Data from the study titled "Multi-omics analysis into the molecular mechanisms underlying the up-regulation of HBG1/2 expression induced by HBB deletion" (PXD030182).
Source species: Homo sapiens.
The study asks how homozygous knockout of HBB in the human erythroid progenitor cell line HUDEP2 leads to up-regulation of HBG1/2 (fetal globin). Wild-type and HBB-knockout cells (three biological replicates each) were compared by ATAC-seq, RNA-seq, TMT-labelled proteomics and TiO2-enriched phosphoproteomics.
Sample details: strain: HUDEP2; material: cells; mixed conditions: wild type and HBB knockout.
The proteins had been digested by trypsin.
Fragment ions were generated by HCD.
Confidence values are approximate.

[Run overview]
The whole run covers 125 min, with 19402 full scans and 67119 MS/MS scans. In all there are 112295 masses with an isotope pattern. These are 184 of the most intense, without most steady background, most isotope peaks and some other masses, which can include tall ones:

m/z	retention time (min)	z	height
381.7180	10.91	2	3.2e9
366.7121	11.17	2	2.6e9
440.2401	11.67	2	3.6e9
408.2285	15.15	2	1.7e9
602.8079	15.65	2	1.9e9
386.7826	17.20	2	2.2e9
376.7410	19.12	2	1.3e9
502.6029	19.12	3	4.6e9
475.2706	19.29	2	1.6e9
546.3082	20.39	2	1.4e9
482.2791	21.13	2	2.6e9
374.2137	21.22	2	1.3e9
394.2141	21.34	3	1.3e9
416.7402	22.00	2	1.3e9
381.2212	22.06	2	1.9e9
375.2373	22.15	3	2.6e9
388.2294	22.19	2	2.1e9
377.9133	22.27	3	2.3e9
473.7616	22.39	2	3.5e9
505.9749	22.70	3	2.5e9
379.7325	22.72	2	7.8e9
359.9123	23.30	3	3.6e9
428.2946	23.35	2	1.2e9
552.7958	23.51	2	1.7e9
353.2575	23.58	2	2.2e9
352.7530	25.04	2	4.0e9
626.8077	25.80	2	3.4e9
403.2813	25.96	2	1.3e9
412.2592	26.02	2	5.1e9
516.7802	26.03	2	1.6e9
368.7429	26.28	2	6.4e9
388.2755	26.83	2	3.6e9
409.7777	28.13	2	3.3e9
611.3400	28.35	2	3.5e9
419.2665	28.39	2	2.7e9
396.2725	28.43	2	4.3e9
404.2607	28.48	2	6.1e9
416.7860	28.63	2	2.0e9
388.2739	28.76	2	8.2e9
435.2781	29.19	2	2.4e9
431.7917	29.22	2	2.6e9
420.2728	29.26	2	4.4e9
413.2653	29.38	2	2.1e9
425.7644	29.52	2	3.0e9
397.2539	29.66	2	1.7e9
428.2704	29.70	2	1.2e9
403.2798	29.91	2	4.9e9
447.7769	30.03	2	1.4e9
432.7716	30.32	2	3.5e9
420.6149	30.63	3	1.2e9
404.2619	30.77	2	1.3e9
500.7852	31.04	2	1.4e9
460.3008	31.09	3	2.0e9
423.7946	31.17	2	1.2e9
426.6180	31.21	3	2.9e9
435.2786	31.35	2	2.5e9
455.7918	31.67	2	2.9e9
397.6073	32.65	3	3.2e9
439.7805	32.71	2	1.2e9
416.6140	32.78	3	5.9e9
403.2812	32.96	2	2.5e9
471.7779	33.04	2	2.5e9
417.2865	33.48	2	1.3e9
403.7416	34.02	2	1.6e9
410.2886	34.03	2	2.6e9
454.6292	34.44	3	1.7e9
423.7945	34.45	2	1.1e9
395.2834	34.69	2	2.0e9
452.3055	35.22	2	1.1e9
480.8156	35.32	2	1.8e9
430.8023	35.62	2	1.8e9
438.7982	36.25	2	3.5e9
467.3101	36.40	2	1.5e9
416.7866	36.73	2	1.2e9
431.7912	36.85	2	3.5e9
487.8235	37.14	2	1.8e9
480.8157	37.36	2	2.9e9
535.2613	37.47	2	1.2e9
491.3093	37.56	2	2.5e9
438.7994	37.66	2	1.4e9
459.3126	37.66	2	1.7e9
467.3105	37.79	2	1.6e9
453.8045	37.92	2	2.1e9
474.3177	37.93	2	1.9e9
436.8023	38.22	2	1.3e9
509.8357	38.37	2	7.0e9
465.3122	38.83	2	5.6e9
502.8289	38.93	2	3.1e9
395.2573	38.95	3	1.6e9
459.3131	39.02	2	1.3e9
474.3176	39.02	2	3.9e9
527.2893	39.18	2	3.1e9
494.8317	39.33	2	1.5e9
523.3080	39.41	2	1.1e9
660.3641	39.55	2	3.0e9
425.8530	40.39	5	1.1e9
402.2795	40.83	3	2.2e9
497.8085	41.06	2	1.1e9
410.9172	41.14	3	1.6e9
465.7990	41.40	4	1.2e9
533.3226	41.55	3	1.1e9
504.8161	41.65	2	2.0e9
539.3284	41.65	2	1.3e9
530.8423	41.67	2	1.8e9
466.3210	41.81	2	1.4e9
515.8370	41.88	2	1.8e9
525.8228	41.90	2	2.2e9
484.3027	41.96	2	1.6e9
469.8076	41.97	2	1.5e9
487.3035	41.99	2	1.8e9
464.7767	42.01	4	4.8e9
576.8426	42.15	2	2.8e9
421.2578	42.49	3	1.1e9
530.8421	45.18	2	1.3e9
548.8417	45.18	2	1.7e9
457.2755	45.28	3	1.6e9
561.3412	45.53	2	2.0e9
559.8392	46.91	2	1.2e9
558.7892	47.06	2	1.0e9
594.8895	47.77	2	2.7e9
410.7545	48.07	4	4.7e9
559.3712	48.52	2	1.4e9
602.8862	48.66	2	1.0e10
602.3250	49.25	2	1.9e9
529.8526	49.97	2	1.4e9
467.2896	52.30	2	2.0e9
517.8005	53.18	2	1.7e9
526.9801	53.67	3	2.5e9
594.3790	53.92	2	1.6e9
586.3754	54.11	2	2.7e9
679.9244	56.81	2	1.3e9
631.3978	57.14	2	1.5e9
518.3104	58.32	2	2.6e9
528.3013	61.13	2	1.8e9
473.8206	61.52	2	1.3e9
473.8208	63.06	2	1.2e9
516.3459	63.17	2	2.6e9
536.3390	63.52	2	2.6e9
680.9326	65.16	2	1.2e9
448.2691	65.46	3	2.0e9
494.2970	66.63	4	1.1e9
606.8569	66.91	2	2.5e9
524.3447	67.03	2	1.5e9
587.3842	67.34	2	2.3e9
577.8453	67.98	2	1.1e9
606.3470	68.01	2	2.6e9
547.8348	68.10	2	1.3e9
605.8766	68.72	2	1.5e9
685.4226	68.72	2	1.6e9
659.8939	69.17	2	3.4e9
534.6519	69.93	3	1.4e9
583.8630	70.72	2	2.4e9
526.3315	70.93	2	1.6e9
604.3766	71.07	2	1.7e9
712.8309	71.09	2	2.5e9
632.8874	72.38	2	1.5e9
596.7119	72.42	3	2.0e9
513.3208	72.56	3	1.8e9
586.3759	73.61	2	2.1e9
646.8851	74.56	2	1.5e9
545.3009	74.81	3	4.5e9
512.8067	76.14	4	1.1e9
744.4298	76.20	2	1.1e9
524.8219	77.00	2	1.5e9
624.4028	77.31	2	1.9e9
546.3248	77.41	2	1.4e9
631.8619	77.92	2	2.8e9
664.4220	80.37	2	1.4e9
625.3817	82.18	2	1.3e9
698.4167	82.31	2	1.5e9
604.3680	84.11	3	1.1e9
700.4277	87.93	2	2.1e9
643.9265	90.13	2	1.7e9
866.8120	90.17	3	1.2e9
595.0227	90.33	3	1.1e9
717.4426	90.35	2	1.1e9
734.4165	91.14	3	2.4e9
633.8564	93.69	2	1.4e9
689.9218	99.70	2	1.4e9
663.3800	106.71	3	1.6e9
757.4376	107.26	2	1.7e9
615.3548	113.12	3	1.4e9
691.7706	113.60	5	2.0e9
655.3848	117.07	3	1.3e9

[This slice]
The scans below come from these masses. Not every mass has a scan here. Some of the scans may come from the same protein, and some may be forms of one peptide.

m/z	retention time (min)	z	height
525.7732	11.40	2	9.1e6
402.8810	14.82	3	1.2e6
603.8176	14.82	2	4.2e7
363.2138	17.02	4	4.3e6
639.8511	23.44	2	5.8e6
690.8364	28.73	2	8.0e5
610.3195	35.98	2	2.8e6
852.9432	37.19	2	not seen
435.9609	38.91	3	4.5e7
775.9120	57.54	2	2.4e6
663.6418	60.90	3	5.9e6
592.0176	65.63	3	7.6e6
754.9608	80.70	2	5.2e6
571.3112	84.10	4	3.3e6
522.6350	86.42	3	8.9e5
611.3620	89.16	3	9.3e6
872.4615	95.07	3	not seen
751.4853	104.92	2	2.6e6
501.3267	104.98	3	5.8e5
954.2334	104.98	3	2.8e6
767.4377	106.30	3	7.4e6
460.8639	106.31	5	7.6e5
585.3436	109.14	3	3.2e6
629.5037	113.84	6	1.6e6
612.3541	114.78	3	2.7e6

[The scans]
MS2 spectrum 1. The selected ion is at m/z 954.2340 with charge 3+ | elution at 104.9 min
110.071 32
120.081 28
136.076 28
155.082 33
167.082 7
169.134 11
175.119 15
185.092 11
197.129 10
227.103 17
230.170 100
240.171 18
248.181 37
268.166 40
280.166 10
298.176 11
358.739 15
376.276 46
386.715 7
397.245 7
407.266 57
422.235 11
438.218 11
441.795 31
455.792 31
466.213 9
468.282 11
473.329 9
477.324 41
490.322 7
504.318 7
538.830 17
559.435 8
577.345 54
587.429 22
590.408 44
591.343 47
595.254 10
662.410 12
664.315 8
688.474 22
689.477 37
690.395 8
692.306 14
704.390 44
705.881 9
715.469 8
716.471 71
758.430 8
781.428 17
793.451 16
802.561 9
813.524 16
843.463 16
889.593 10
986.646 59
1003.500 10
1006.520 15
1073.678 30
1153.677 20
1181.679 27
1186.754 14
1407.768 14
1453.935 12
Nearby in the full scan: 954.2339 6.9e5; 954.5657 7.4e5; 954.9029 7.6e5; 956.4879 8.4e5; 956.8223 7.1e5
Potential peptides:
1. [+229.1629]-K[+229.1629]EPPPC[+71.0371]PEPGILSPSIVLTK[+229.1629]: highly likely
Fragment ions: 230.170 -> tag ion, 716.471 -> b2, 986.646 -> y7, 407.266 -> b3(2+), 591.343 -> b6(2+), 376.276 -> y1, 590.408 -> y3, 704.390 -> b8(2+), 477.324 -> y2, 268.166 -> internal PGI, 689.477 -> y4, 155.082 -> internal PG, 455.792 -> b4(2+), 1073.678 -> y8, 1181.679 -> b6, 688.474 -> a2, 587.429 -> b1, 1153.677 -> a6, 227.103 -> internal EP, 781.428 -> b10(2+), 813.524 -> b3, 358.739 -> b2(2+), 692.306 -> internal PPPC[+71.0371]PE, 1407.768 -> b8, 1186.754 -> y9, 468.282 -> internal PGILS, 185.092 -> internal SP, 298.176 -> internal LSP, 595.254 -> internal PPC[+71.0371]PE, 889.593 -> y6, 280.166 -> internal LSP-H2O, 802.561 -> y5, 466.213 -> internal PPPC[+71.0371], 559.435 -> a1, 167.082 -> internal SP-H2O, 397.245 -> internal PSIV, 504.318 -> b5(2+)

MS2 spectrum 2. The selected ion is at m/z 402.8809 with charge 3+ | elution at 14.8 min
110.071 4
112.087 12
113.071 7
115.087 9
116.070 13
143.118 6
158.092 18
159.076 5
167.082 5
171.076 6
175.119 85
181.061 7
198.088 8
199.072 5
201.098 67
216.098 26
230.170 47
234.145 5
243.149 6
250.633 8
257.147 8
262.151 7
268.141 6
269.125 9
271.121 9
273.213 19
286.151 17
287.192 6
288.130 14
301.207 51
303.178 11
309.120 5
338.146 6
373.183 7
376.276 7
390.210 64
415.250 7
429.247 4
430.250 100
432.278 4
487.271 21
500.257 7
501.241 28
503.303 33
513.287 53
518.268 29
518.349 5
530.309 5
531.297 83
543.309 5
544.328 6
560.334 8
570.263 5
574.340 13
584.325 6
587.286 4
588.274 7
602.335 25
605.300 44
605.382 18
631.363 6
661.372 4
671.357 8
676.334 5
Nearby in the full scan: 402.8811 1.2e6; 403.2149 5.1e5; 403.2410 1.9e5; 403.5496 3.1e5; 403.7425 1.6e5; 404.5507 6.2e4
Potential peptides:
1. (tmt)-AETASQSQR: almost certain
Fragment ions: 430.250 -> b2, 175.119 -> y1, 531.297 -> b3, 390.210 -> y3, 513.287 -> b3-H2O, 301.207 -> b1, 230.170 -> tag ion, 605.300 -> y5, 503.303 -> a3, 518.268 -> y4, 501.241 -> y4-NH3, 216.098 -> internal SQ, 602.335 -> b4, 273.213 -> a1, 158.092 -> y1-NH3, 286.151 -> y2-NH3, 574.340 -> a4, 112.087 -> R-NH3 immonium, 303.178 -> y2, 198.088 -> internal SQ-H2O, 671.357 -> b5-H2O, 250.633 -> y4-H2O(2+), 588.274 -> y5-NH3, 500.257 -> y4-H2O, 373.183 -> y3-NH3, 584.325 -> b4-H2O, 676.334 -> y6, 159.076 -> internal AS, 587.286 -> y5-H2O

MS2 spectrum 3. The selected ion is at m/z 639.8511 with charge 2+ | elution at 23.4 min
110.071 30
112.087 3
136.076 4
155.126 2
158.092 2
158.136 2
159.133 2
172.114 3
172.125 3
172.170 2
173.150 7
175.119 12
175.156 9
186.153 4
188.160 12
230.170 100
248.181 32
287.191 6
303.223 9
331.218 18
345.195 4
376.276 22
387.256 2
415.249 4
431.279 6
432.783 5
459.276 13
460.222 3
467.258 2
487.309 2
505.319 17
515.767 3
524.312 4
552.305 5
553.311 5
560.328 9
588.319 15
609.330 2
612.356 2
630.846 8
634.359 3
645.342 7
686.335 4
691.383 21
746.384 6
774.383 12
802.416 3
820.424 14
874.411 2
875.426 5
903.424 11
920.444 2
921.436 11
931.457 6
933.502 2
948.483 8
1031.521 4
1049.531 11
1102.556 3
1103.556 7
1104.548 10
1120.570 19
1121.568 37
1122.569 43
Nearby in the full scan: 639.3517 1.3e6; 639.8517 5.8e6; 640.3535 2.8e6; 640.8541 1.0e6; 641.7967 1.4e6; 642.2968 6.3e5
Potential peptides:
1. (tmt)-TQEGEEK(tmt): almost certain
Fragment ions: 230.170 -> tag ion, 376.276 -> y1, 691.383 -> y4, 331.218 -> b1, 505.319 -> y2, 588.319 -> b3, 820.424 -> y5, 459.276 -> b2, 774.383 -> b5, 903.424 -> b6, 303.223 -> a1, 560.328 -> a3, 630.846 -> p-H2O(2+), 948.483 -> y6, 645.342 -> b4, 746.384 -> a5, 431.279 -> a2, 931.457 -> y6-NH3, 875.426 -> a6, 634.359 -> y3, 802.416 -> y5-H2O, 487.309 -> y2-H2O

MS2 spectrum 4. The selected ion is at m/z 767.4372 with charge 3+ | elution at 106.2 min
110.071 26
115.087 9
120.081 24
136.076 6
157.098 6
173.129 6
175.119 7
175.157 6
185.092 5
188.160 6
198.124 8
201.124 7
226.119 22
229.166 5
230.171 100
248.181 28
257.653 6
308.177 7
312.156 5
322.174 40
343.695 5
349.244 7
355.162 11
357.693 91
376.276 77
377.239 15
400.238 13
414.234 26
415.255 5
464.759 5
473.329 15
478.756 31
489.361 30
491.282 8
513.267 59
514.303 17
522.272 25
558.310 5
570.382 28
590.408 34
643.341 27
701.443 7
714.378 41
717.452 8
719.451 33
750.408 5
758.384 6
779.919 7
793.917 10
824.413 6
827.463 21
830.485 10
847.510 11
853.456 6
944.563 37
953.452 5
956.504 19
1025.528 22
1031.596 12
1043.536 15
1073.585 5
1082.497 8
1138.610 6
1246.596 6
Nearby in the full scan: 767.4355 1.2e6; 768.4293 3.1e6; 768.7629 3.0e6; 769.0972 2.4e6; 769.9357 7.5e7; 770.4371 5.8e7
Potential peptides:
1. (tmt)-FHEALESILSPQETLK(tmt): almost certain
Fragment ions: 230.171 -> tag ion, 357.693 -> b4(2+), 376.276 -> y1, 513.267 -> b7-H2O(2+), 714.378 -> b4, 322.174 -> b3(2+), 944.563 -> y6, 590.408 -> y3, 719.451 -> y4, 478.756 -> b6(2+), 489.361 -> y2, 643.341 -> b3, 414.234 -> b5(2+), 110.071 -> H immonium, 522.272 -> b7(2+), 120.081 -> F immonium, 1025.528 -> b7-H2O, 226.119 -> internal PQ, 827.463 -> b5, 956.504 -> b6, 514.303 -> b2, 377.239 -> b1, 1043.536 -> b7, 1031.596 -> y7, 355.162 -> internal PQE, 847.510 -> y5, 830.485 -> y5-NH3, 198.124 -> internal PQ-CO, 349.244 -> a1, 201.124 -> internal SI, 701.443 -> y4-H2O, 173.129 -> internal SI-CO, 1138.610 -> b8-H2O, 257.653 -> b2(2+), 157.098 -> internal SP-CO, 415.255 -> y5-H2O(2+), 185.092 -> internal SP
Probably mixed in: (tmt)-FNFGEEEFK(tmt)FPPK(tmt), 3+, precursor 768.43. Ions: 473.329 -> y2, 491.282 -> b2, 570.382 -> y3, 717.452 -> y4, 824.413 -> b5, 953.452 -> b6, 1082.497 -> b7

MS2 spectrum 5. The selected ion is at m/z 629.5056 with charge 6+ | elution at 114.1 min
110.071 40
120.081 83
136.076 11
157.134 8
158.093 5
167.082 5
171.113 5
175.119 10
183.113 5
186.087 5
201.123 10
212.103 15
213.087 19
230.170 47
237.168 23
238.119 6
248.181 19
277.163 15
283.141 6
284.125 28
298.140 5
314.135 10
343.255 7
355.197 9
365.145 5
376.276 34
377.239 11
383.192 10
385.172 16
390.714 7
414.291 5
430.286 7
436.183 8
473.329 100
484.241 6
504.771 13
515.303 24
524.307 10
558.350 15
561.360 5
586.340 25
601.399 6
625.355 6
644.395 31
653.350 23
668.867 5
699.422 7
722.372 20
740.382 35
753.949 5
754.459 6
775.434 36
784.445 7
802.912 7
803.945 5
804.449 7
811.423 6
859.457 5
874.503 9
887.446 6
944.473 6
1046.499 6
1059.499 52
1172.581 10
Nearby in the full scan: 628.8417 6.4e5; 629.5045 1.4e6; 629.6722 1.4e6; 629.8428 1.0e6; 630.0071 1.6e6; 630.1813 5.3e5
Potential peptides: no confident match

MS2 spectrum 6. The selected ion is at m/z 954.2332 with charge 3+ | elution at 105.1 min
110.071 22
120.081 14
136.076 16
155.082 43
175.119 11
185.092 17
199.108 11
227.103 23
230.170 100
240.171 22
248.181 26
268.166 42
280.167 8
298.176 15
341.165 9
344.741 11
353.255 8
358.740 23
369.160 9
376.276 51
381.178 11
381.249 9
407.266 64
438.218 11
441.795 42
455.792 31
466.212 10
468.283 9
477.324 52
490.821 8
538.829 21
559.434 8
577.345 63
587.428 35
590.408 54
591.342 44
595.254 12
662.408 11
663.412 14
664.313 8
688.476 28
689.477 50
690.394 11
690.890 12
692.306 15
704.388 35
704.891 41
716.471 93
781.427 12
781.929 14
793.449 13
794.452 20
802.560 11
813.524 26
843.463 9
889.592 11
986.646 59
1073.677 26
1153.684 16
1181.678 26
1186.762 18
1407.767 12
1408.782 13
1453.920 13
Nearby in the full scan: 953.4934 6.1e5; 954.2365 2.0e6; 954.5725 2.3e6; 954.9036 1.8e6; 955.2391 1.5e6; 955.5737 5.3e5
The same precursor as scan 1 and at about the same time. The peaks in common include that scan's y2, y3, y4, y5, y6, y7, y8 and y9.
Potential peptides:
1. [+229.1629]-K[+229.1629]EPPPC[+71.0371]PEPGILSPSIVLTK[+229.1629]: highly likely
Fragment ions: 230.170 -> tag ion, 716.471 -> b2, 407.266 -> b3(2+), 986.646 -> y7, 590.408 -> y3, 477.324 -> y2, 376.276 -> y1, 689.477 -> y4, 591.342 -> b6(2+), 155.082 -> internal PG, 268.166 -> internal PGI, 704.891 -> b8(2+) M+1, 704.388 -> b8(2+), 587.428 -> b1, 455.792 -> b4(2+), 688.476 -> a2, 813.524 -> b3, 1073.677 -> y8, 1181.678 -> b6, 358.740 -> b2(2+), 227.103 -> internal EP, 1186.762 -> y9, 185.092 -> internal SP, 1153.684 -> a6, 298.176 -> internal LSP, 692.306 -> internal PPPC[+71.0371]PE, 781.929 -> b10(2+) M+1, 1408.782 -> b8 M+1, 1453.920 -> y12, 595.254 -> internal PPC[+71.0371]PE, 781.427 -> b10(2+), 1407.767 -> b8, 889.592 -> y6, 802.560 -> y5, 199.108 -> internal EP-CO, 381.178 -> internal PEPG, 466.212 -> internal PPPC[+71.0371], 381.249 -> internal PGIL, 369.160 -> internal PPC[+71.0371], 468.283 -> internal PGILS, 280.167 -> internal LSP-H2O, 559.434 -> a1

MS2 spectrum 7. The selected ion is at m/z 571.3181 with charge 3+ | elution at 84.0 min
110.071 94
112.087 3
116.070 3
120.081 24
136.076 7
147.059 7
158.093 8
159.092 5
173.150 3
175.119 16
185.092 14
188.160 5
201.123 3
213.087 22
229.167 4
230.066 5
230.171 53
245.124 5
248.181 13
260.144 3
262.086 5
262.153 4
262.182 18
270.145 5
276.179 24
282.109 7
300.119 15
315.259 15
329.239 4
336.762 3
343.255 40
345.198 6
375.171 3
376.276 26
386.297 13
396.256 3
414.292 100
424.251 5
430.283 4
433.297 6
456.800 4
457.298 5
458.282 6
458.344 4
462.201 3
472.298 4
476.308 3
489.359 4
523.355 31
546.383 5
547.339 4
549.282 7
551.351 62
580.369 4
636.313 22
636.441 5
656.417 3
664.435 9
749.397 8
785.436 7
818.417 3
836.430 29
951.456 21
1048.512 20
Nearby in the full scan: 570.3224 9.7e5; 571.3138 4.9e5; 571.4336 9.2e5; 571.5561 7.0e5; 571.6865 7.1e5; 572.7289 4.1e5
Potential peptides:
1. [+229.1629]-LAHLPDSLSC[+71.0371]LSR: highly likely
Fragment ions: 414.292 -> b2, 110.071 -> H immonium, 551.351 -> b3, 230.171 -> tag ion, 343.255 -> b1, 523.355 -> a3, 836.430 -> y7, 276.179 -> b3(2+), 213.087 -> internal PD, 636.313 -> y5, 951.456 -> y8, 1048.512 -> y9, 175.119 -> y1, 300.119 -> internal PDS, 315.259 -> a1, 185.092 -> internal PD-CO, 386.297 -> a2, 664.435 -> b4, 749.397 -> y6, 158.093 -> y1-NH3, 549.282 -> y4, 282.109 -> internal PDS-H2O, 245.124 -> y2-NH3, 636.441 -> a4, 262.086 -> internal SC[+71.0371], 262.153 -> y2, 201.123 -> internal SL, 375.171 -> internal LSC[+71.0371], 818.417 -> y7-H2O, 462.201 -> internal SLSC[+71.0371], 112.087 -> R-NH3 immonium

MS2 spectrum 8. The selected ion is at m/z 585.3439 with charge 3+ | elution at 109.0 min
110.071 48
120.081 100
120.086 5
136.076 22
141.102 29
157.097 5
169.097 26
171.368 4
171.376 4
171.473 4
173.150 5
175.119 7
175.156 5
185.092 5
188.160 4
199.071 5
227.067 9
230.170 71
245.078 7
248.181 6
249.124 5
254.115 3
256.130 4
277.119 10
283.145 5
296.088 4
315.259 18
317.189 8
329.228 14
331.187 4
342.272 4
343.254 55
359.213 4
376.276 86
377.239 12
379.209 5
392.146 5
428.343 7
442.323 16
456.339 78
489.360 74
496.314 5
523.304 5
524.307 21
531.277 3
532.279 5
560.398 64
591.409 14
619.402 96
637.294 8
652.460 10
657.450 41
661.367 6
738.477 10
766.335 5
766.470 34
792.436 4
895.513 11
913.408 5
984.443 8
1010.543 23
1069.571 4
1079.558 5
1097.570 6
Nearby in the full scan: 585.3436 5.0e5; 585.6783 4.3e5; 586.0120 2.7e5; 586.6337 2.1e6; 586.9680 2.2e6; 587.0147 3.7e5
Potential peptides:
1. (tmt)-LLYFEDSPALK(tmt): almost certain
Fragment ions: 120.081 -> F immonium, 619.402 -> b3, 376.276 -> y1, 456.339 -> b2, 489.360 -> y2, 230.170 -> tag ion, 560.398 -> y3, 343.254 -> b1, 657.450 -> y4, 766.470 -> b4, 141.102 -> internal PA-CO, 169.097 -> internal PA, 1010.543 -> b6, 136.076 -> Y immonium, 315.259 -> a1, 591.409 -> a3, 329.228 -> y4(2+), 895.513 -> b5, 277.119 -> internal FE, 738.477 -> a4, 227.067 -> internal ED-H2O, 428.343 -> a2, 245.078 -> internal ED, 1097.570 -> b7, 392.146 -> internal FED, 157.097 -> internal SP-CO, 185.092 -> internal SP, 1079.558 -> b7-H2O, 249.124 -> internal FE-CO, 379.209 -> y8(3+), 256.130 -> internal SPA, 1069.571 -> a7

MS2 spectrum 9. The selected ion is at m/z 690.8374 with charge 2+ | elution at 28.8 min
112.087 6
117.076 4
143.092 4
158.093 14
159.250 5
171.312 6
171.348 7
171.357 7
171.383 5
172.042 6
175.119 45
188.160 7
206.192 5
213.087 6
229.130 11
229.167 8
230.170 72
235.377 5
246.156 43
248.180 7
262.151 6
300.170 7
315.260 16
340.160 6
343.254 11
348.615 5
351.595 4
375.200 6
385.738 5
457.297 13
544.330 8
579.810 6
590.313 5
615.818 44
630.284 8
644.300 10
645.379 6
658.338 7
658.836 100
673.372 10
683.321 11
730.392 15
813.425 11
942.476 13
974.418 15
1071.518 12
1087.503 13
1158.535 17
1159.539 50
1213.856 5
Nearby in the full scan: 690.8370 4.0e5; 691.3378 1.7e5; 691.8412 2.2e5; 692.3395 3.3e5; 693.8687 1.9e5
Potential peptides:
1. (tmt)-LNSEGM(ox)EEAR: almost certain
Fragment ions: 658.836 -> p-CH4SO(2+), 230.170 -> tag ion, 175.119 -> y1, 246.156 -> y2, 315.260 -> a1, 974.418 -> y9-CH4SO, 730.392 -> b5, 158.093 -> y1-NH3, 942.476 -> b7-CH4SO, 457.297 -> b2, 1071.518 -> b8-CH4SO, 229.130 -> y2-NH3, 813.425 -> b6-CH4SO, 343.254 -> b1, 644.300 -> y6-CH4SO, 673.372 -> b4, 544.330 -> b3, 112.087 -> R-NH3 immonium, 375.200 -> y3, 645.379 -> a4

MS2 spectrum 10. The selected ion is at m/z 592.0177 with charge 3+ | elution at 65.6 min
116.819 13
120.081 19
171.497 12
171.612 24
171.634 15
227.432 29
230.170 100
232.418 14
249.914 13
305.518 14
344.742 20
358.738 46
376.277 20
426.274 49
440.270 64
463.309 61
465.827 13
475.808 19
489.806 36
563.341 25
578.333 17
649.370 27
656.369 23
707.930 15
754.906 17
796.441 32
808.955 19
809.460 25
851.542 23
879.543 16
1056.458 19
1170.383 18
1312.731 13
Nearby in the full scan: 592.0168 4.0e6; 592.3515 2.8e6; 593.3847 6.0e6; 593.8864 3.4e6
Potential peptides:
1. (tmt)-K(tmt)EYVFADSK(tmt): almost certain
Fragment ions: 230.170 -> tag ion, 440.270 -> b3(2+), 463.309 -> y2, 358.738 -> b2(2+), 489.806 -> b4(2+), 796.441 -> y5, 649.370 -> y4, 563.341 -> b5(2+), 656.369 -> b7(2+), 851.542 -> a3, 376.277 -> y1, 120.081 -> F immonium, 578.333 -> y3, 879.543 -> b3

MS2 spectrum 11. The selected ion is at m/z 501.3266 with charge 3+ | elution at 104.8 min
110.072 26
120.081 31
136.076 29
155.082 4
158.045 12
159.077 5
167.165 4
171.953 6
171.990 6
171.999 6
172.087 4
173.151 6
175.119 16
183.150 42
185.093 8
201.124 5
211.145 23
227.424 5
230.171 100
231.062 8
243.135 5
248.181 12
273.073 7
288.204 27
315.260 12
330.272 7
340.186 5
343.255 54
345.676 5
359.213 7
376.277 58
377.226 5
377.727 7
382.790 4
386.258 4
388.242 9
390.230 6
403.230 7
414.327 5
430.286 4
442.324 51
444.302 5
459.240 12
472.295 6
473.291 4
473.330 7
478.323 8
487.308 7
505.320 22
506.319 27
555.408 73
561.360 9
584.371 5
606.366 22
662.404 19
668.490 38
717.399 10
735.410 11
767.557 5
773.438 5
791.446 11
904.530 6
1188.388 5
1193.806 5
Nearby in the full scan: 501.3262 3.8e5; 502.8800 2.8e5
Potential peptides:
1. (tmt)-LVILVETEK(tmt): almost certain
Fragment ions: 230.171 -> tag ion, 555.408 -> b3, 376.277 -> y1, 343.255 -> b1, 442.324 -> b2, 668.490 -> b4, 606.366 -> y3, 505.320 -> y2, 315.260 -> a1, 735.410 -> y4, 717.399 -> y4-H2O, 487.308 -> y2-H2O, 767.557 -> b5, 414.327 -> a2

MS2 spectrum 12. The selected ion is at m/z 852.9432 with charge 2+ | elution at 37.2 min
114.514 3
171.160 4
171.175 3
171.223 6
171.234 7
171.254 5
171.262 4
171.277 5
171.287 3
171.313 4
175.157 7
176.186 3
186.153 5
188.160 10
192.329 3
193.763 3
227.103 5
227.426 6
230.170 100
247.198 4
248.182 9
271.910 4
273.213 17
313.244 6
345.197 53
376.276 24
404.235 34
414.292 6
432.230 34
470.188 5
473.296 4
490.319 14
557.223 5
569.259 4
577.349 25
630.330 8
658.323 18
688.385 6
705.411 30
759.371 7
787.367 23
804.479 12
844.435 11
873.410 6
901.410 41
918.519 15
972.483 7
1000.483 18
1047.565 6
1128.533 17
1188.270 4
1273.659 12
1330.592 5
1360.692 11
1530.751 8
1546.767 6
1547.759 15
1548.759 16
Potential peptides:
1. (tmt)-DSPEENVQSNK(tmt): almost certain
Fragment ions: 230.170 -> tag ion, 345.197 -> b1, 901.410 -> b6, 404.235 -> a2, 432.230 -> b2, 705.411 -> y4, 577.349 -> y3, 376.276 -> y1, 787.367 -> b5, 658.323 -> b4, 1000.483 -> b7, 1128.533 -> b8, 918.519 -> y6, 490.319 -> y2, 1273.659 -> y9, 804.479 -> y5, 844.435 -> p-NH3(2+), 1360.692 -> y10, 630.330 -> a4, 759.371 -> a5, 972.483 -> a7, 688.385 -> y4-NH3, 1047.565 -> y7, 873.410 -> a6, 470.188 -> internal PEEN, 227.103 -> internal PE, 473.296 -> y2-NH3, 569.259 -> internal PEENV

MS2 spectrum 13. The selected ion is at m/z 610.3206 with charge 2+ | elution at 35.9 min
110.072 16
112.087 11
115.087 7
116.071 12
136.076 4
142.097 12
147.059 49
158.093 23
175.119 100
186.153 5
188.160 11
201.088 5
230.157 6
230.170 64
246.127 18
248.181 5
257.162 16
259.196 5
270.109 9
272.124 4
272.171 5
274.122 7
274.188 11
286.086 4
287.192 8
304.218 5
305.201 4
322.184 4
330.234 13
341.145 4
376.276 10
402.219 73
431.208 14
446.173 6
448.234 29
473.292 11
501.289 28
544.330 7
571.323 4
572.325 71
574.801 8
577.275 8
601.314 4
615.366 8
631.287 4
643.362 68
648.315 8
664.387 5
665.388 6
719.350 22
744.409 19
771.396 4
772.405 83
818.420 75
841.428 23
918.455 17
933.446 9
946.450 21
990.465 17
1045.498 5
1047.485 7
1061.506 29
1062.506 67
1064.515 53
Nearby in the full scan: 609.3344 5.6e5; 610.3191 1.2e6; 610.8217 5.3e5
Potential peptides:
1. [+229.1629]-GDVAAEC[+71.0371]VR: highly likely
Fragment ions: 175.119 -> y1, 772.405 -> b6, 818.420 -> y7, 402.219 -> b2, 572.325 -> b4, 643.362 -> b5, 230.170 -> tag ion, 448.234 -> y3, 501.289 -> b3, 158.093 -> y1-NH3, 719.350 -> y6, 946.450 -> b7, 744.409 -> a6, 246.127 -> internal C[+71.0371]V-CO, 918.455 -> a7, 257.162 -> y2-NH3, 431.208 -> y3-NH3, 274.188 -> y2, 112.087 -> R-NH3 immonium, 473.292 -> a3, 933.446 -> y8, 615.366 -> a5, 577.275 -> y4, 648.315 -> y5, 287.192 -> b1, 274.122 -> internal C[+71.0371]V, 544.330 -> a4, 446.173 -> internal AAEC[+71.0371], 259.196 -> a1, 201.088 -> internal AE, 272.124 -> internal AAE, 601.314 -> p-H2O(2+), 631.287 -> y5-NH3

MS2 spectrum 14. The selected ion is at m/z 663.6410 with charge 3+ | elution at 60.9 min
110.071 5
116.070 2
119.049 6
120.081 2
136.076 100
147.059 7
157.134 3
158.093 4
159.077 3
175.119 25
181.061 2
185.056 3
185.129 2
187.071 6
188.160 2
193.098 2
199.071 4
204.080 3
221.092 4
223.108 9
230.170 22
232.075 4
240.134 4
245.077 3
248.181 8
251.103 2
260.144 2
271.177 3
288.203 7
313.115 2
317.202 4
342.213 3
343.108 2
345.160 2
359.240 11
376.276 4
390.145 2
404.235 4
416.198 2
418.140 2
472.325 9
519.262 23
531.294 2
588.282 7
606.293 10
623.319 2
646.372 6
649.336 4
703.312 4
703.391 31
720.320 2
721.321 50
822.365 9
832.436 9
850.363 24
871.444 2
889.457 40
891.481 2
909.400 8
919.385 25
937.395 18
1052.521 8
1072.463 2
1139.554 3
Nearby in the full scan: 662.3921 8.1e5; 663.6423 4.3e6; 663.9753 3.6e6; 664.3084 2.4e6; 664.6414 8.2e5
Potential peptides:
1. [+229.1629]-SSDSDESYGEGC[+71.0371]IALR: highly likely
Fragment ions: 136.076 -> Y immonium, 721.321 -> b5, 889.457 -> y8, 703.391 -> y6, 175.119 -> y1, 919.385 -> b7-H2O, 850.363 -> b6, 519.262 -> b3, 230.170 -> tag ion, 937.395 -> b7, 359.240 -> y3, 606.293 -> b4, 472.325 -> y4, 822.365 -> a6, 832.436 -> y7, 223.108 -> internal SY-CO, 909.400 -> a7, 1052.521 -> y9, 288.203 -> y2, 588.282 -> b4-H2O, 646.372 -> y5, 187.071 -> internal GE, 317.202 -> b1, 232.075 -> internal GC[+71.0371], 703.312 -> b5-H2O, 158.093 -> y1-NH3, 404.235 -> b2, 221.092 -> internal YG, 1139.554 -> y10, 271.177 -> y2-NH3, 204.080 -> internal GC[+71.0371]-CO, 159.077 -> internal GE-CO, 342.213 -> y3-NH3, 157.134 -> internal IA-CO, 245.077 -> internal DE, 871.444 -> y8-H2O, 345.160 -> internal GC[+71.0371]I, 185.129 -> internal IA, 418.140 -> internal GEGC[+71.0371], 251.103 -> internal SY, 193.098 -> internal YG-CO, 416.198 -> internal GC[+71.0371]IA

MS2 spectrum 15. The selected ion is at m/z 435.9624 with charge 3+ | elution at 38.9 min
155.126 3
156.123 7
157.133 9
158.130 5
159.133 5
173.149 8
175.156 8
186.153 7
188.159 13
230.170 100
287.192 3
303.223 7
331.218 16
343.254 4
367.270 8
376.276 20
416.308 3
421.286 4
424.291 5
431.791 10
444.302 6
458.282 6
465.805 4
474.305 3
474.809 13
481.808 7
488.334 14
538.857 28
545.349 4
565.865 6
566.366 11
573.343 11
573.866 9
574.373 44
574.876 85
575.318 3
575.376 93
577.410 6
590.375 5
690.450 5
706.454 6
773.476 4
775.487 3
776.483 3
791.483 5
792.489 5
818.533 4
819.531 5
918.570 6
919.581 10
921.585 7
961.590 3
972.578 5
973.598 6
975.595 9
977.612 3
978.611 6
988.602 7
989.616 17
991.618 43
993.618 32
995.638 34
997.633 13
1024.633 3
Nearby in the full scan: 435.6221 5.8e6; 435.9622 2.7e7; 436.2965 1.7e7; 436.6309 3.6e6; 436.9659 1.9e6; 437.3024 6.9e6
Potential peptides: none found

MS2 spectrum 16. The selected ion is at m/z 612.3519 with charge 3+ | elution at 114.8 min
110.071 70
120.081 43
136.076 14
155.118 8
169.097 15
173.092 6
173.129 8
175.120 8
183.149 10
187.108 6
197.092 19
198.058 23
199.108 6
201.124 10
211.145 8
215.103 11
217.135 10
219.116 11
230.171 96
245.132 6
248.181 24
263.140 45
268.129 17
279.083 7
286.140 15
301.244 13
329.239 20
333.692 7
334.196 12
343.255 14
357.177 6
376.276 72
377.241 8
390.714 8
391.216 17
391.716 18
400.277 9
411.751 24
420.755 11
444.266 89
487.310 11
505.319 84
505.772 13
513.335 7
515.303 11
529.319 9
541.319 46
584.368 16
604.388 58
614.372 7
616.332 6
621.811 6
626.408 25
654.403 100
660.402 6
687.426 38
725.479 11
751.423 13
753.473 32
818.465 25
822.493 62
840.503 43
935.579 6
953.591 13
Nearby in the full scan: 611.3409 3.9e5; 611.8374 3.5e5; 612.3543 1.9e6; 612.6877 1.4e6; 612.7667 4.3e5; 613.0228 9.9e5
Potential peptides:
1. (tmt)-VDPLVSLMM(ox)VEK(tmt): almost certain
Fragment ions: 654.403 -> b4, 230.171 -> tag ion, 444.266 -> b2, 505.319 -> y2, 376.276 -> y1, 822.493 -> b6-H2O, 604.388 -> y3, 541.319 -> b3, 840.503 -> b6, 687.426 -> y4-CH4SO, 753.473 -> b5, 818.465 -> y5-CH4SO, 626.408 -> a4, 329.239 -> b1, 169.097 -> internal VS-H2O, 953.591 -> b7, 751.423 -> y4, 301.244 -> a1, 487.310 -> y2-H2O, 725.479 -> a5, 201.124 -> internal SL, 183.149 -> internal PL-CO, 217.135 -> internal LM-CO, 211.145 -> internal PL, 173.129 -> internal SL-CO, 279.083 -> internal MM(ox), 187.108 -> internal VS, 935.579 -> b7-H2O, 245.132 -> internal LM

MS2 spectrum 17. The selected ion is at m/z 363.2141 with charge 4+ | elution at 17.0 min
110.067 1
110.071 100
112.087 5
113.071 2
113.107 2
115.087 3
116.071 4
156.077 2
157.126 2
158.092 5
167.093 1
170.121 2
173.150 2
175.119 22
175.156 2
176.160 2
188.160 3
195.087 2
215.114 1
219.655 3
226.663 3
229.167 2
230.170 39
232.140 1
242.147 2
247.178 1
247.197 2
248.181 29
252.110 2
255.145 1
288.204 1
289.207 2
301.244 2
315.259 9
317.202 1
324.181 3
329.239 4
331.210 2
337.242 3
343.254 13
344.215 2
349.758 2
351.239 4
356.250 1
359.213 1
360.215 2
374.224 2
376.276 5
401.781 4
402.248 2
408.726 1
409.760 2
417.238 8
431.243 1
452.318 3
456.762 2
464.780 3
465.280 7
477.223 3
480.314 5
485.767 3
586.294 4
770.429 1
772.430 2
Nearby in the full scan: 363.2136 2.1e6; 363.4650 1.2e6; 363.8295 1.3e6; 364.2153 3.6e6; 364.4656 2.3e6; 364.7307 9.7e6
Potential peptides: no confident match

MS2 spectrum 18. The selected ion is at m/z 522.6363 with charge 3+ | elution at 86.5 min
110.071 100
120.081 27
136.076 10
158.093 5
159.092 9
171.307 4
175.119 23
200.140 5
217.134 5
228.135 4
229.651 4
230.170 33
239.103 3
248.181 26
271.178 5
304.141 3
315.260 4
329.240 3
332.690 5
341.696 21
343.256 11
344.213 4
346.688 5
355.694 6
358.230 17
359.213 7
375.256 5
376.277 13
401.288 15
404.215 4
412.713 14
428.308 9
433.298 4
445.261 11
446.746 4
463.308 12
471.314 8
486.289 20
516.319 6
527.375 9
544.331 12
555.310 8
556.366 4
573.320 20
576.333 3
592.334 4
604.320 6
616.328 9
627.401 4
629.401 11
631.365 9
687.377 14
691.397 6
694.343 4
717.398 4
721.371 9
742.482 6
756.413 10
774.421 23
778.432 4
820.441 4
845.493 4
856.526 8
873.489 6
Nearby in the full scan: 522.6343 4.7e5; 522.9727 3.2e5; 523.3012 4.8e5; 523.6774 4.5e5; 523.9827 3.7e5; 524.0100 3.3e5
Potential peptides:
1. (tmt)-QQSHNILDLLR: almost certain
Fragment ions: 110.071 -> H immonium, 230.170 -> tag ion, 175.119 -> y1, 573.320 -> b3, 486.289 -> b2, 358.230 -> b1, 401.288 -> y3, 412.713 -> b5(2+), 629.401 -> y5, 856.526 -> y7, 555.310 -> b3-H2O, 516.319 -> y4, 355.694 -> b4(2+), 742.482 -> y6, 271.178 -> y2-NH3, 158.093 -> y1-NH3, 346.688 -> b4-H2O(2+), 200.140 -> internal NI-CO, 228.135 -> internal NI

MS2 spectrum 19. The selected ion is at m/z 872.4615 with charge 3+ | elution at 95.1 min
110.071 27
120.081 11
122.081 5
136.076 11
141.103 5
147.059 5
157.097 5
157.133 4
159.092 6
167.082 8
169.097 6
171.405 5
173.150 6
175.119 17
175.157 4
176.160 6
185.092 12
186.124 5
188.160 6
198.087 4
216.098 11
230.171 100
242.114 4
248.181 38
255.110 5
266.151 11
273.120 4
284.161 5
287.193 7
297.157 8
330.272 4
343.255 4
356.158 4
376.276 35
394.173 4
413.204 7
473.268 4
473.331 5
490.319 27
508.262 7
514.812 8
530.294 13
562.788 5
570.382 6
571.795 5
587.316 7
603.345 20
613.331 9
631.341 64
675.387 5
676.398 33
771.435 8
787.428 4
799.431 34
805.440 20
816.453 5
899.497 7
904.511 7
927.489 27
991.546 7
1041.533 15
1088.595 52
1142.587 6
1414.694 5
Potential peptides:
1. (tmt)-GWGTPAQNTGTNLPSVEWNK(tmt): almost certain
Fragment ions: 230.171 -> tag ion, 631.341 -> b4, 1088.595 -> y7, 376.276 -> y1, 799.431 -> b6, 676.398 -> y3, 490.319 -> y2, 927.489 -> b7, 805.440 -> y4, 603.345 -> a4, 1041.533 -> b8, 530.294 -> b3, 185.092 -> internal PS, 216.098 -> internal NT, 266.151 -> internal PSV-H2O, 613.331 -> b4-H2O, 297.157 -> internal PAQ, 167.082 -> internal PS-H2O, 771.435 -> a6, 899.497 -> a7, 991.546 -> y6, 413.204 -> internal PSVE, 904.511 -> y5, 287.193 -> b1, 169.097 -> internal PA, 159.092 -> W immonium, 1142.587 -> b9, 157.097 -> internal PS-CO, 141.103 -> internal PA-CO, 255.110 -> internal NTG-H2O, 284.161 -> internal PSV, 1414.694 -> b12, 273.120 -> internal NTG, 198.087 -> internal NT-H2O, 787.428 -> y4-H2O, 473.268 -> b2

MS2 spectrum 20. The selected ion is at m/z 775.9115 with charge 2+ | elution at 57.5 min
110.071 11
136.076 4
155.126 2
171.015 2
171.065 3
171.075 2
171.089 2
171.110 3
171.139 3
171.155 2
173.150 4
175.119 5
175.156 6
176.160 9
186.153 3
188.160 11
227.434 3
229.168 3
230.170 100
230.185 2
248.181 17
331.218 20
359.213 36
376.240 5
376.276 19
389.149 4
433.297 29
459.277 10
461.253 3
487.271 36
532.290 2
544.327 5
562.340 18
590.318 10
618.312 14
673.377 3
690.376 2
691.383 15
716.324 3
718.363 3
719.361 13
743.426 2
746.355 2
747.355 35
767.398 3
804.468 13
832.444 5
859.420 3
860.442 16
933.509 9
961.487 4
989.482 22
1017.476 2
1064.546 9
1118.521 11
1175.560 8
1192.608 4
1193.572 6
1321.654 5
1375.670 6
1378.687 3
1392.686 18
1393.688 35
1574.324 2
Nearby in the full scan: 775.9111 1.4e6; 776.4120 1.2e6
Potential peptides:
1. (tmt)-EQMELEEGK(tmt): almost certain
Fragment ions: 230.170 -> tag ion, 359.213 -> b1, 487.271 -> b2, 747.355 -> b4, 433.297 -> y2, 989.482 -> b6, 331.218 -> a1, 376.276 -> y1, 562.340 -> y3, 860.442 -> b5, 691.383 -> y4, 618.312 -> b3, 804.468 -> y5, 719.361 -> a4, 1118.521 -> b7, 590.318 -> a3, 459.277 -> a2, 933.509 -> y6, 1064.546 -> y7, 832.444 -> a5, 544.327 -> y3-H2O, 961.487 -> a6, 389.149 -> internal QME, 1192.608 -> y8, 673.377 -> y4-H2O, 767.398 -> p-NH3(2+)

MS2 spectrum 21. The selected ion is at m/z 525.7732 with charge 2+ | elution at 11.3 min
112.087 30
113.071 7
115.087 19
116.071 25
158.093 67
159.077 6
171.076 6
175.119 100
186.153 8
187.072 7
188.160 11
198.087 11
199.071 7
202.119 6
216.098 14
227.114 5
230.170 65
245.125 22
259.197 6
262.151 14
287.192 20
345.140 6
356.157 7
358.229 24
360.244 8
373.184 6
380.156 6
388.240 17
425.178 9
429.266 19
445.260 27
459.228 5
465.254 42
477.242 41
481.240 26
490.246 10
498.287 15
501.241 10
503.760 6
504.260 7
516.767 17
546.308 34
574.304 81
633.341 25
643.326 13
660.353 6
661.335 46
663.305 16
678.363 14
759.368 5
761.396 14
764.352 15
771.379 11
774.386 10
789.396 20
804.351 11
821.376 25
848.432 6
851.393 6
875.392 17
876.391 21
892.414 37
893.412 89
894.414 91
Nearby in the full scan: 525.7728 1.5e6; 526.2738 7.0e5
Potential peptides:
1. (tmt)-GTGESQSR: almost certain
Fragment ions: 175.119 -> y1, 574.304 -> b4, 158.093 -> y1-NH3, 230.170 -> tag ion, 661.335 -> b5, 477.242 -> y4, 546.308 -> a4, 112.087 -> R-NH3 immonium, 445.260 -> b3, 633.341 -> a5, 245.125 -> y2-NH3, 287.192 -> b1, 789.396 -> b6, 516.767 -> p-H2O(2+), 388.240 -> b2, 663.305 -> y6, 764.352 -> y7, 216.098 -> internal SQ, 262.151 -> y2, 761.396 -> a6, 643.326 -> b5-H2O, 198.087 -> internal SQ-H2O, 771.379 -> b6-H2O, 360.244 -> a2, 187.072 -> internal GE, 159.077 -> internal TG, 259.197 -> a1, 345.140 -> internal ESQ, 373.184 -> y3-NH3, 459.228 -> y4-H2O

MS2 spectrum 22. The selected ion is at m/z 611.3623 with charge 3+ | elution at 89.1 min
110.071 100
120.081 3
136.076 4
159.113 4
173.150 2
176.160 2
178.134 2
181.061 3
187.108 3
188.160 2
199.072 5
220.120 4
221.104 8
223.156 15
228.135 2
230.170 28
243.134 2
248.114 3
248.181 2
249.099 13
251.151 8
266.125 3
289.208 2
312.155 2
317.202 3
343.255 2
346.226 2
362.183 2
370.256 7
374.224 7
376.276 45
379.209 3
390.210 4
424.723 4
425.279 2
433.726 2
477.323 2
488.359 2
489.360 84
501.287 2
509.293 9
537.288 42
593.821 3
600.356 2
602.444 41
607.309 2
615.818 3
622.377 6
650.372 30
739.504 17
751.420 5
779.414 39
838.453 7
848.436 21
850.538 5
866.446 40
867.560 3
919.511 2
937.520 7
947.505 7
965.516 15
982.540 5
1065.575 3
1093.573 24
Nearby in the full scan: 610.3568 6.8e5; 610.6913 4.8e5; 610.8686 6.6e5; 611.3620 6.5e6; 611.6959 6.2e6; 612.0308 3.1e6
Potential peptides:
1. (tmt)-SGYIESVQHILK(tmt): almost certain
Fragment ions: 110.071 -> H immonium, 489.360 -> y2, 376.276 -> y1, 537.288 -> b3, 602.444 -> y3, 866.446 -> b6, 779.414 -> b5, 650.372 -> b4, 230.170 -> tag ion, 1093.573 -> b8, 848.436 -> b6-H2O, 739.504 -> y4, 223.156 -> internal HI-CO, 965.516 -> b7, 509.293 -> a3, 251.151 -> internal HI, 947.505 -> b7-H2O, 838.453 -> a6, 937.520 -> a7, 374.224 -> b2, 370.256 -> y4(2+), 622.377 -> a4, 850.538 -> y5-NH3, 751.420 -> a5, 159.113 -> internal SV-CO, 136.076 -> Y immonium, 1065.575 -> a8, 317.202 -> b1, 266.125 -> internal QH, 615.818 -> b9(2+), 187.108 -> internal SV, 867.560 -> y5, 379.209 -> internal QHI, 346.226 -> a2, 243.134 -> internal IE, 607.309 -> b9-NH3(2+), 228.135 -> internal VQ, 289.208 -> a1

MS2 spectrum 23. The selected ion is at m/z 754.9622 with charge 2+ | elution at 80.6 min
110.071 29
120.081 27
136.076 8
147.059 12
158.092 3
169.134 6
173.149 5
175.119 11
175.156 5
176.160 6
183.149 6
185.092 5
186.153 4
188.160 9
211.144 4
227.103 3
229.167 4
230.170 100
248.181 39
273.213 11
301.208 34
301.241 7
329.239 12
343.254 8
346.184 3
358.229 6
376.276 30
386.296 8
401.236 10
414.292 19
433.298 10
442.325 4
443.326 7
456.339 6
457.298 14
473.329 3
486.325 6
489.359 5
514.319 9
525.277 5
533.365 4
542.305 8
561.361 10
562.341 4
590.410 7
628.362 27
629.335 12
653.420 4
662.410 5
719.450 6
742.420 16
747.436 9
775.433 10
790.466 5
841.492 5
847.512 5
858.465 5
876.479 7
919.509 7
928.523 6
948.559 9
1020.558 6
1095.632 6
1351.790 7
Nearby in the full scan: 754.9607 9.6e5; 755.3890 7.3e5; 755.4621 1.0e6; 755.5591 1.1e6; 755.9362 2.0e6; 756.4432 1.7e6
Potential peptides:
1. (tmt)-AIFTQETIK(tmt): almost certain
Fragment ions: 230.170 -> tag ion, 301.208 -> b1, 376.276 -> y1, 120.081 -> F immonium, 414.292 -> b2, 273.213 -> a1, 561.361 -> b3, 948.559 -> y6, 386.296 -> a2, 919.509 -> b6, 590.410 -> y3, 719.450 -> y4, 1020.558 -> b7, 1095.632 -> y7, 847.512 -> y5, 662.410 -> b4, 790.466 -> b5, 489.359 -> y2, 533.365 -> a3

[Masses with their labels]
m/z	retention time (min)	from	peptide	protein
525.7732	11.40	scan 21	(tmt)-GTGESQSR	TNRC6A
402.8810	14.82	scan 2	(tmt)-AETASQSQR	SCAF11
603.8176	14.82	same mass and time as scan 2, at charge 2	(tmt)-AETASQSQR	SCAF11
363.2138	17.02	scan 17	not assigned	-
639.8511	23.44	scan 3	(tmt)-TQEGEEK(tmt)	SCAF11
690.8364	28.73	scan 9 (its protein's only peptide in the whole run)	(tmt)-LNSEGM(ox)EEAR	BPGM (rests on one peptide)
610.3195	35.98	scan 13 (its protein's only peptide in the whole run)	[+229.1629]-GDVAAEC[+71.0371]VR	COMTD1 (rests on one peptide)
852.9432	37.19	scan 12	(tmt)-DSPEENVQSNK(tmt)	TNRC6A
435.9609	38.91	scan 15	not assigned	-
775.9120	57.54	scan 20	(tmt)-EQMELEEGK(tmt)	PSMC5
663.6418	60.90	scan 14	[+229.1629]-SSDSDESYGEGC[+71.0371]IALR	INPP5D
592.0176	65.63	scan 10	(tmt)-K(tmt)EYVFADSK(tmt)	INPP5D
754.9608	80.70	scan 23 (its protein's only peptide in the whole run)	(tmt)-AIFTQETIK(tmt)	TMF1 (rests on one peptide)
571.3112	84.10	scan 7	[+229.1629]-LAHLPDSLSC[+71.0371]LSR	MFHAS1
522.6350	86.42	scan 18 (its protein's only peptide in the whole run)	(tmt)-QQSHNILDLLR	SLC22A5 (rests on one peptide)
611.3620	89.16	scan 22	(tmt)-SGYIESVQHILK(tmt)	MGME1
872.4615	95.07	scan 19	(tmt)-GWGTPAQNTGTNLPSVEWNK(tmt)	TNRC6A
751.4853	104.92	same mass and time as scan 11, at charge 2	(tmt)-LVILVETEK(tmt)	INPP5D
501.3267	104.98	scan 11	(tmt)-LVILVETEK(tmt)	INPP5D
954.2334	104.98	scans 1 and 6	[+229.1629]-K[+229.1629]EPPPC[+71.0371]PEPGILSPSIVLTK[+229.1629]	INPP5D
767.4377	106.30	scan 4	(tmt)-FHEALESILSPQETLK(tmt)	MGME1
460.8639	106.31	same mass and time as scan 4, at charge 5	(tmt)-FHEALESILSPQETLK(tmt)	MGME1
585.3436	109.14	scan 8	(tmt)-LLYFEDSPALK(tmt)	MFHAS1
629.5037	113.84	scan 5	not assigned	-
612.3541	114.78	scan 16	(tmt)-VDPLVSLMM(ox)VEK(tmt)	PSMC5

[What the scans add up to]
- Scans 1, 6, 10, 11 and 14: 4 peptides of Phosphatidylinositol 3,4,5-trisphosphate 5-phosphatase 1 (INPP5D, Q92835). These scans cover residues 357-365, 371-379, 808-823 and 1045-1064 of its 1189 residues.
- Scans 2 and 3: 2 peptides of Protein SCAF11 (SCAF11, Q99590). These scans cover residues 292-298 and 329-337 of its 1463 residues.
- Scans 4 and 22: 2 peptides of Mitochondrial genome maintenance exonuclease 1 (MGME1, Q9BQP7). These scans cover residues 179-194 and 203-214 of its 344 residues.
- Scans 7 and 8: 2 peptides of Malignant fibrous histiocytoma-amplified sequence 1 (MFHAS1, Q9Y4C4). These scans cover residues 170-182 and 713-723 of its 1052 residues.
- Scans 12, 19 and 21: 3 peptides of Trinucleotide repeat-containing gene 6A protein (TNRC6A, Q8NDV7). These scans cover residues 600-619, 686-693 and 1216-1226 of its 1962 residues.
- Scans 16 and 20: 2 peptides of 26S proteasome regulatory subunit 8 (PSMC5, P62195). These scans cover residues 7-15 and 131-142 of its 406 residues.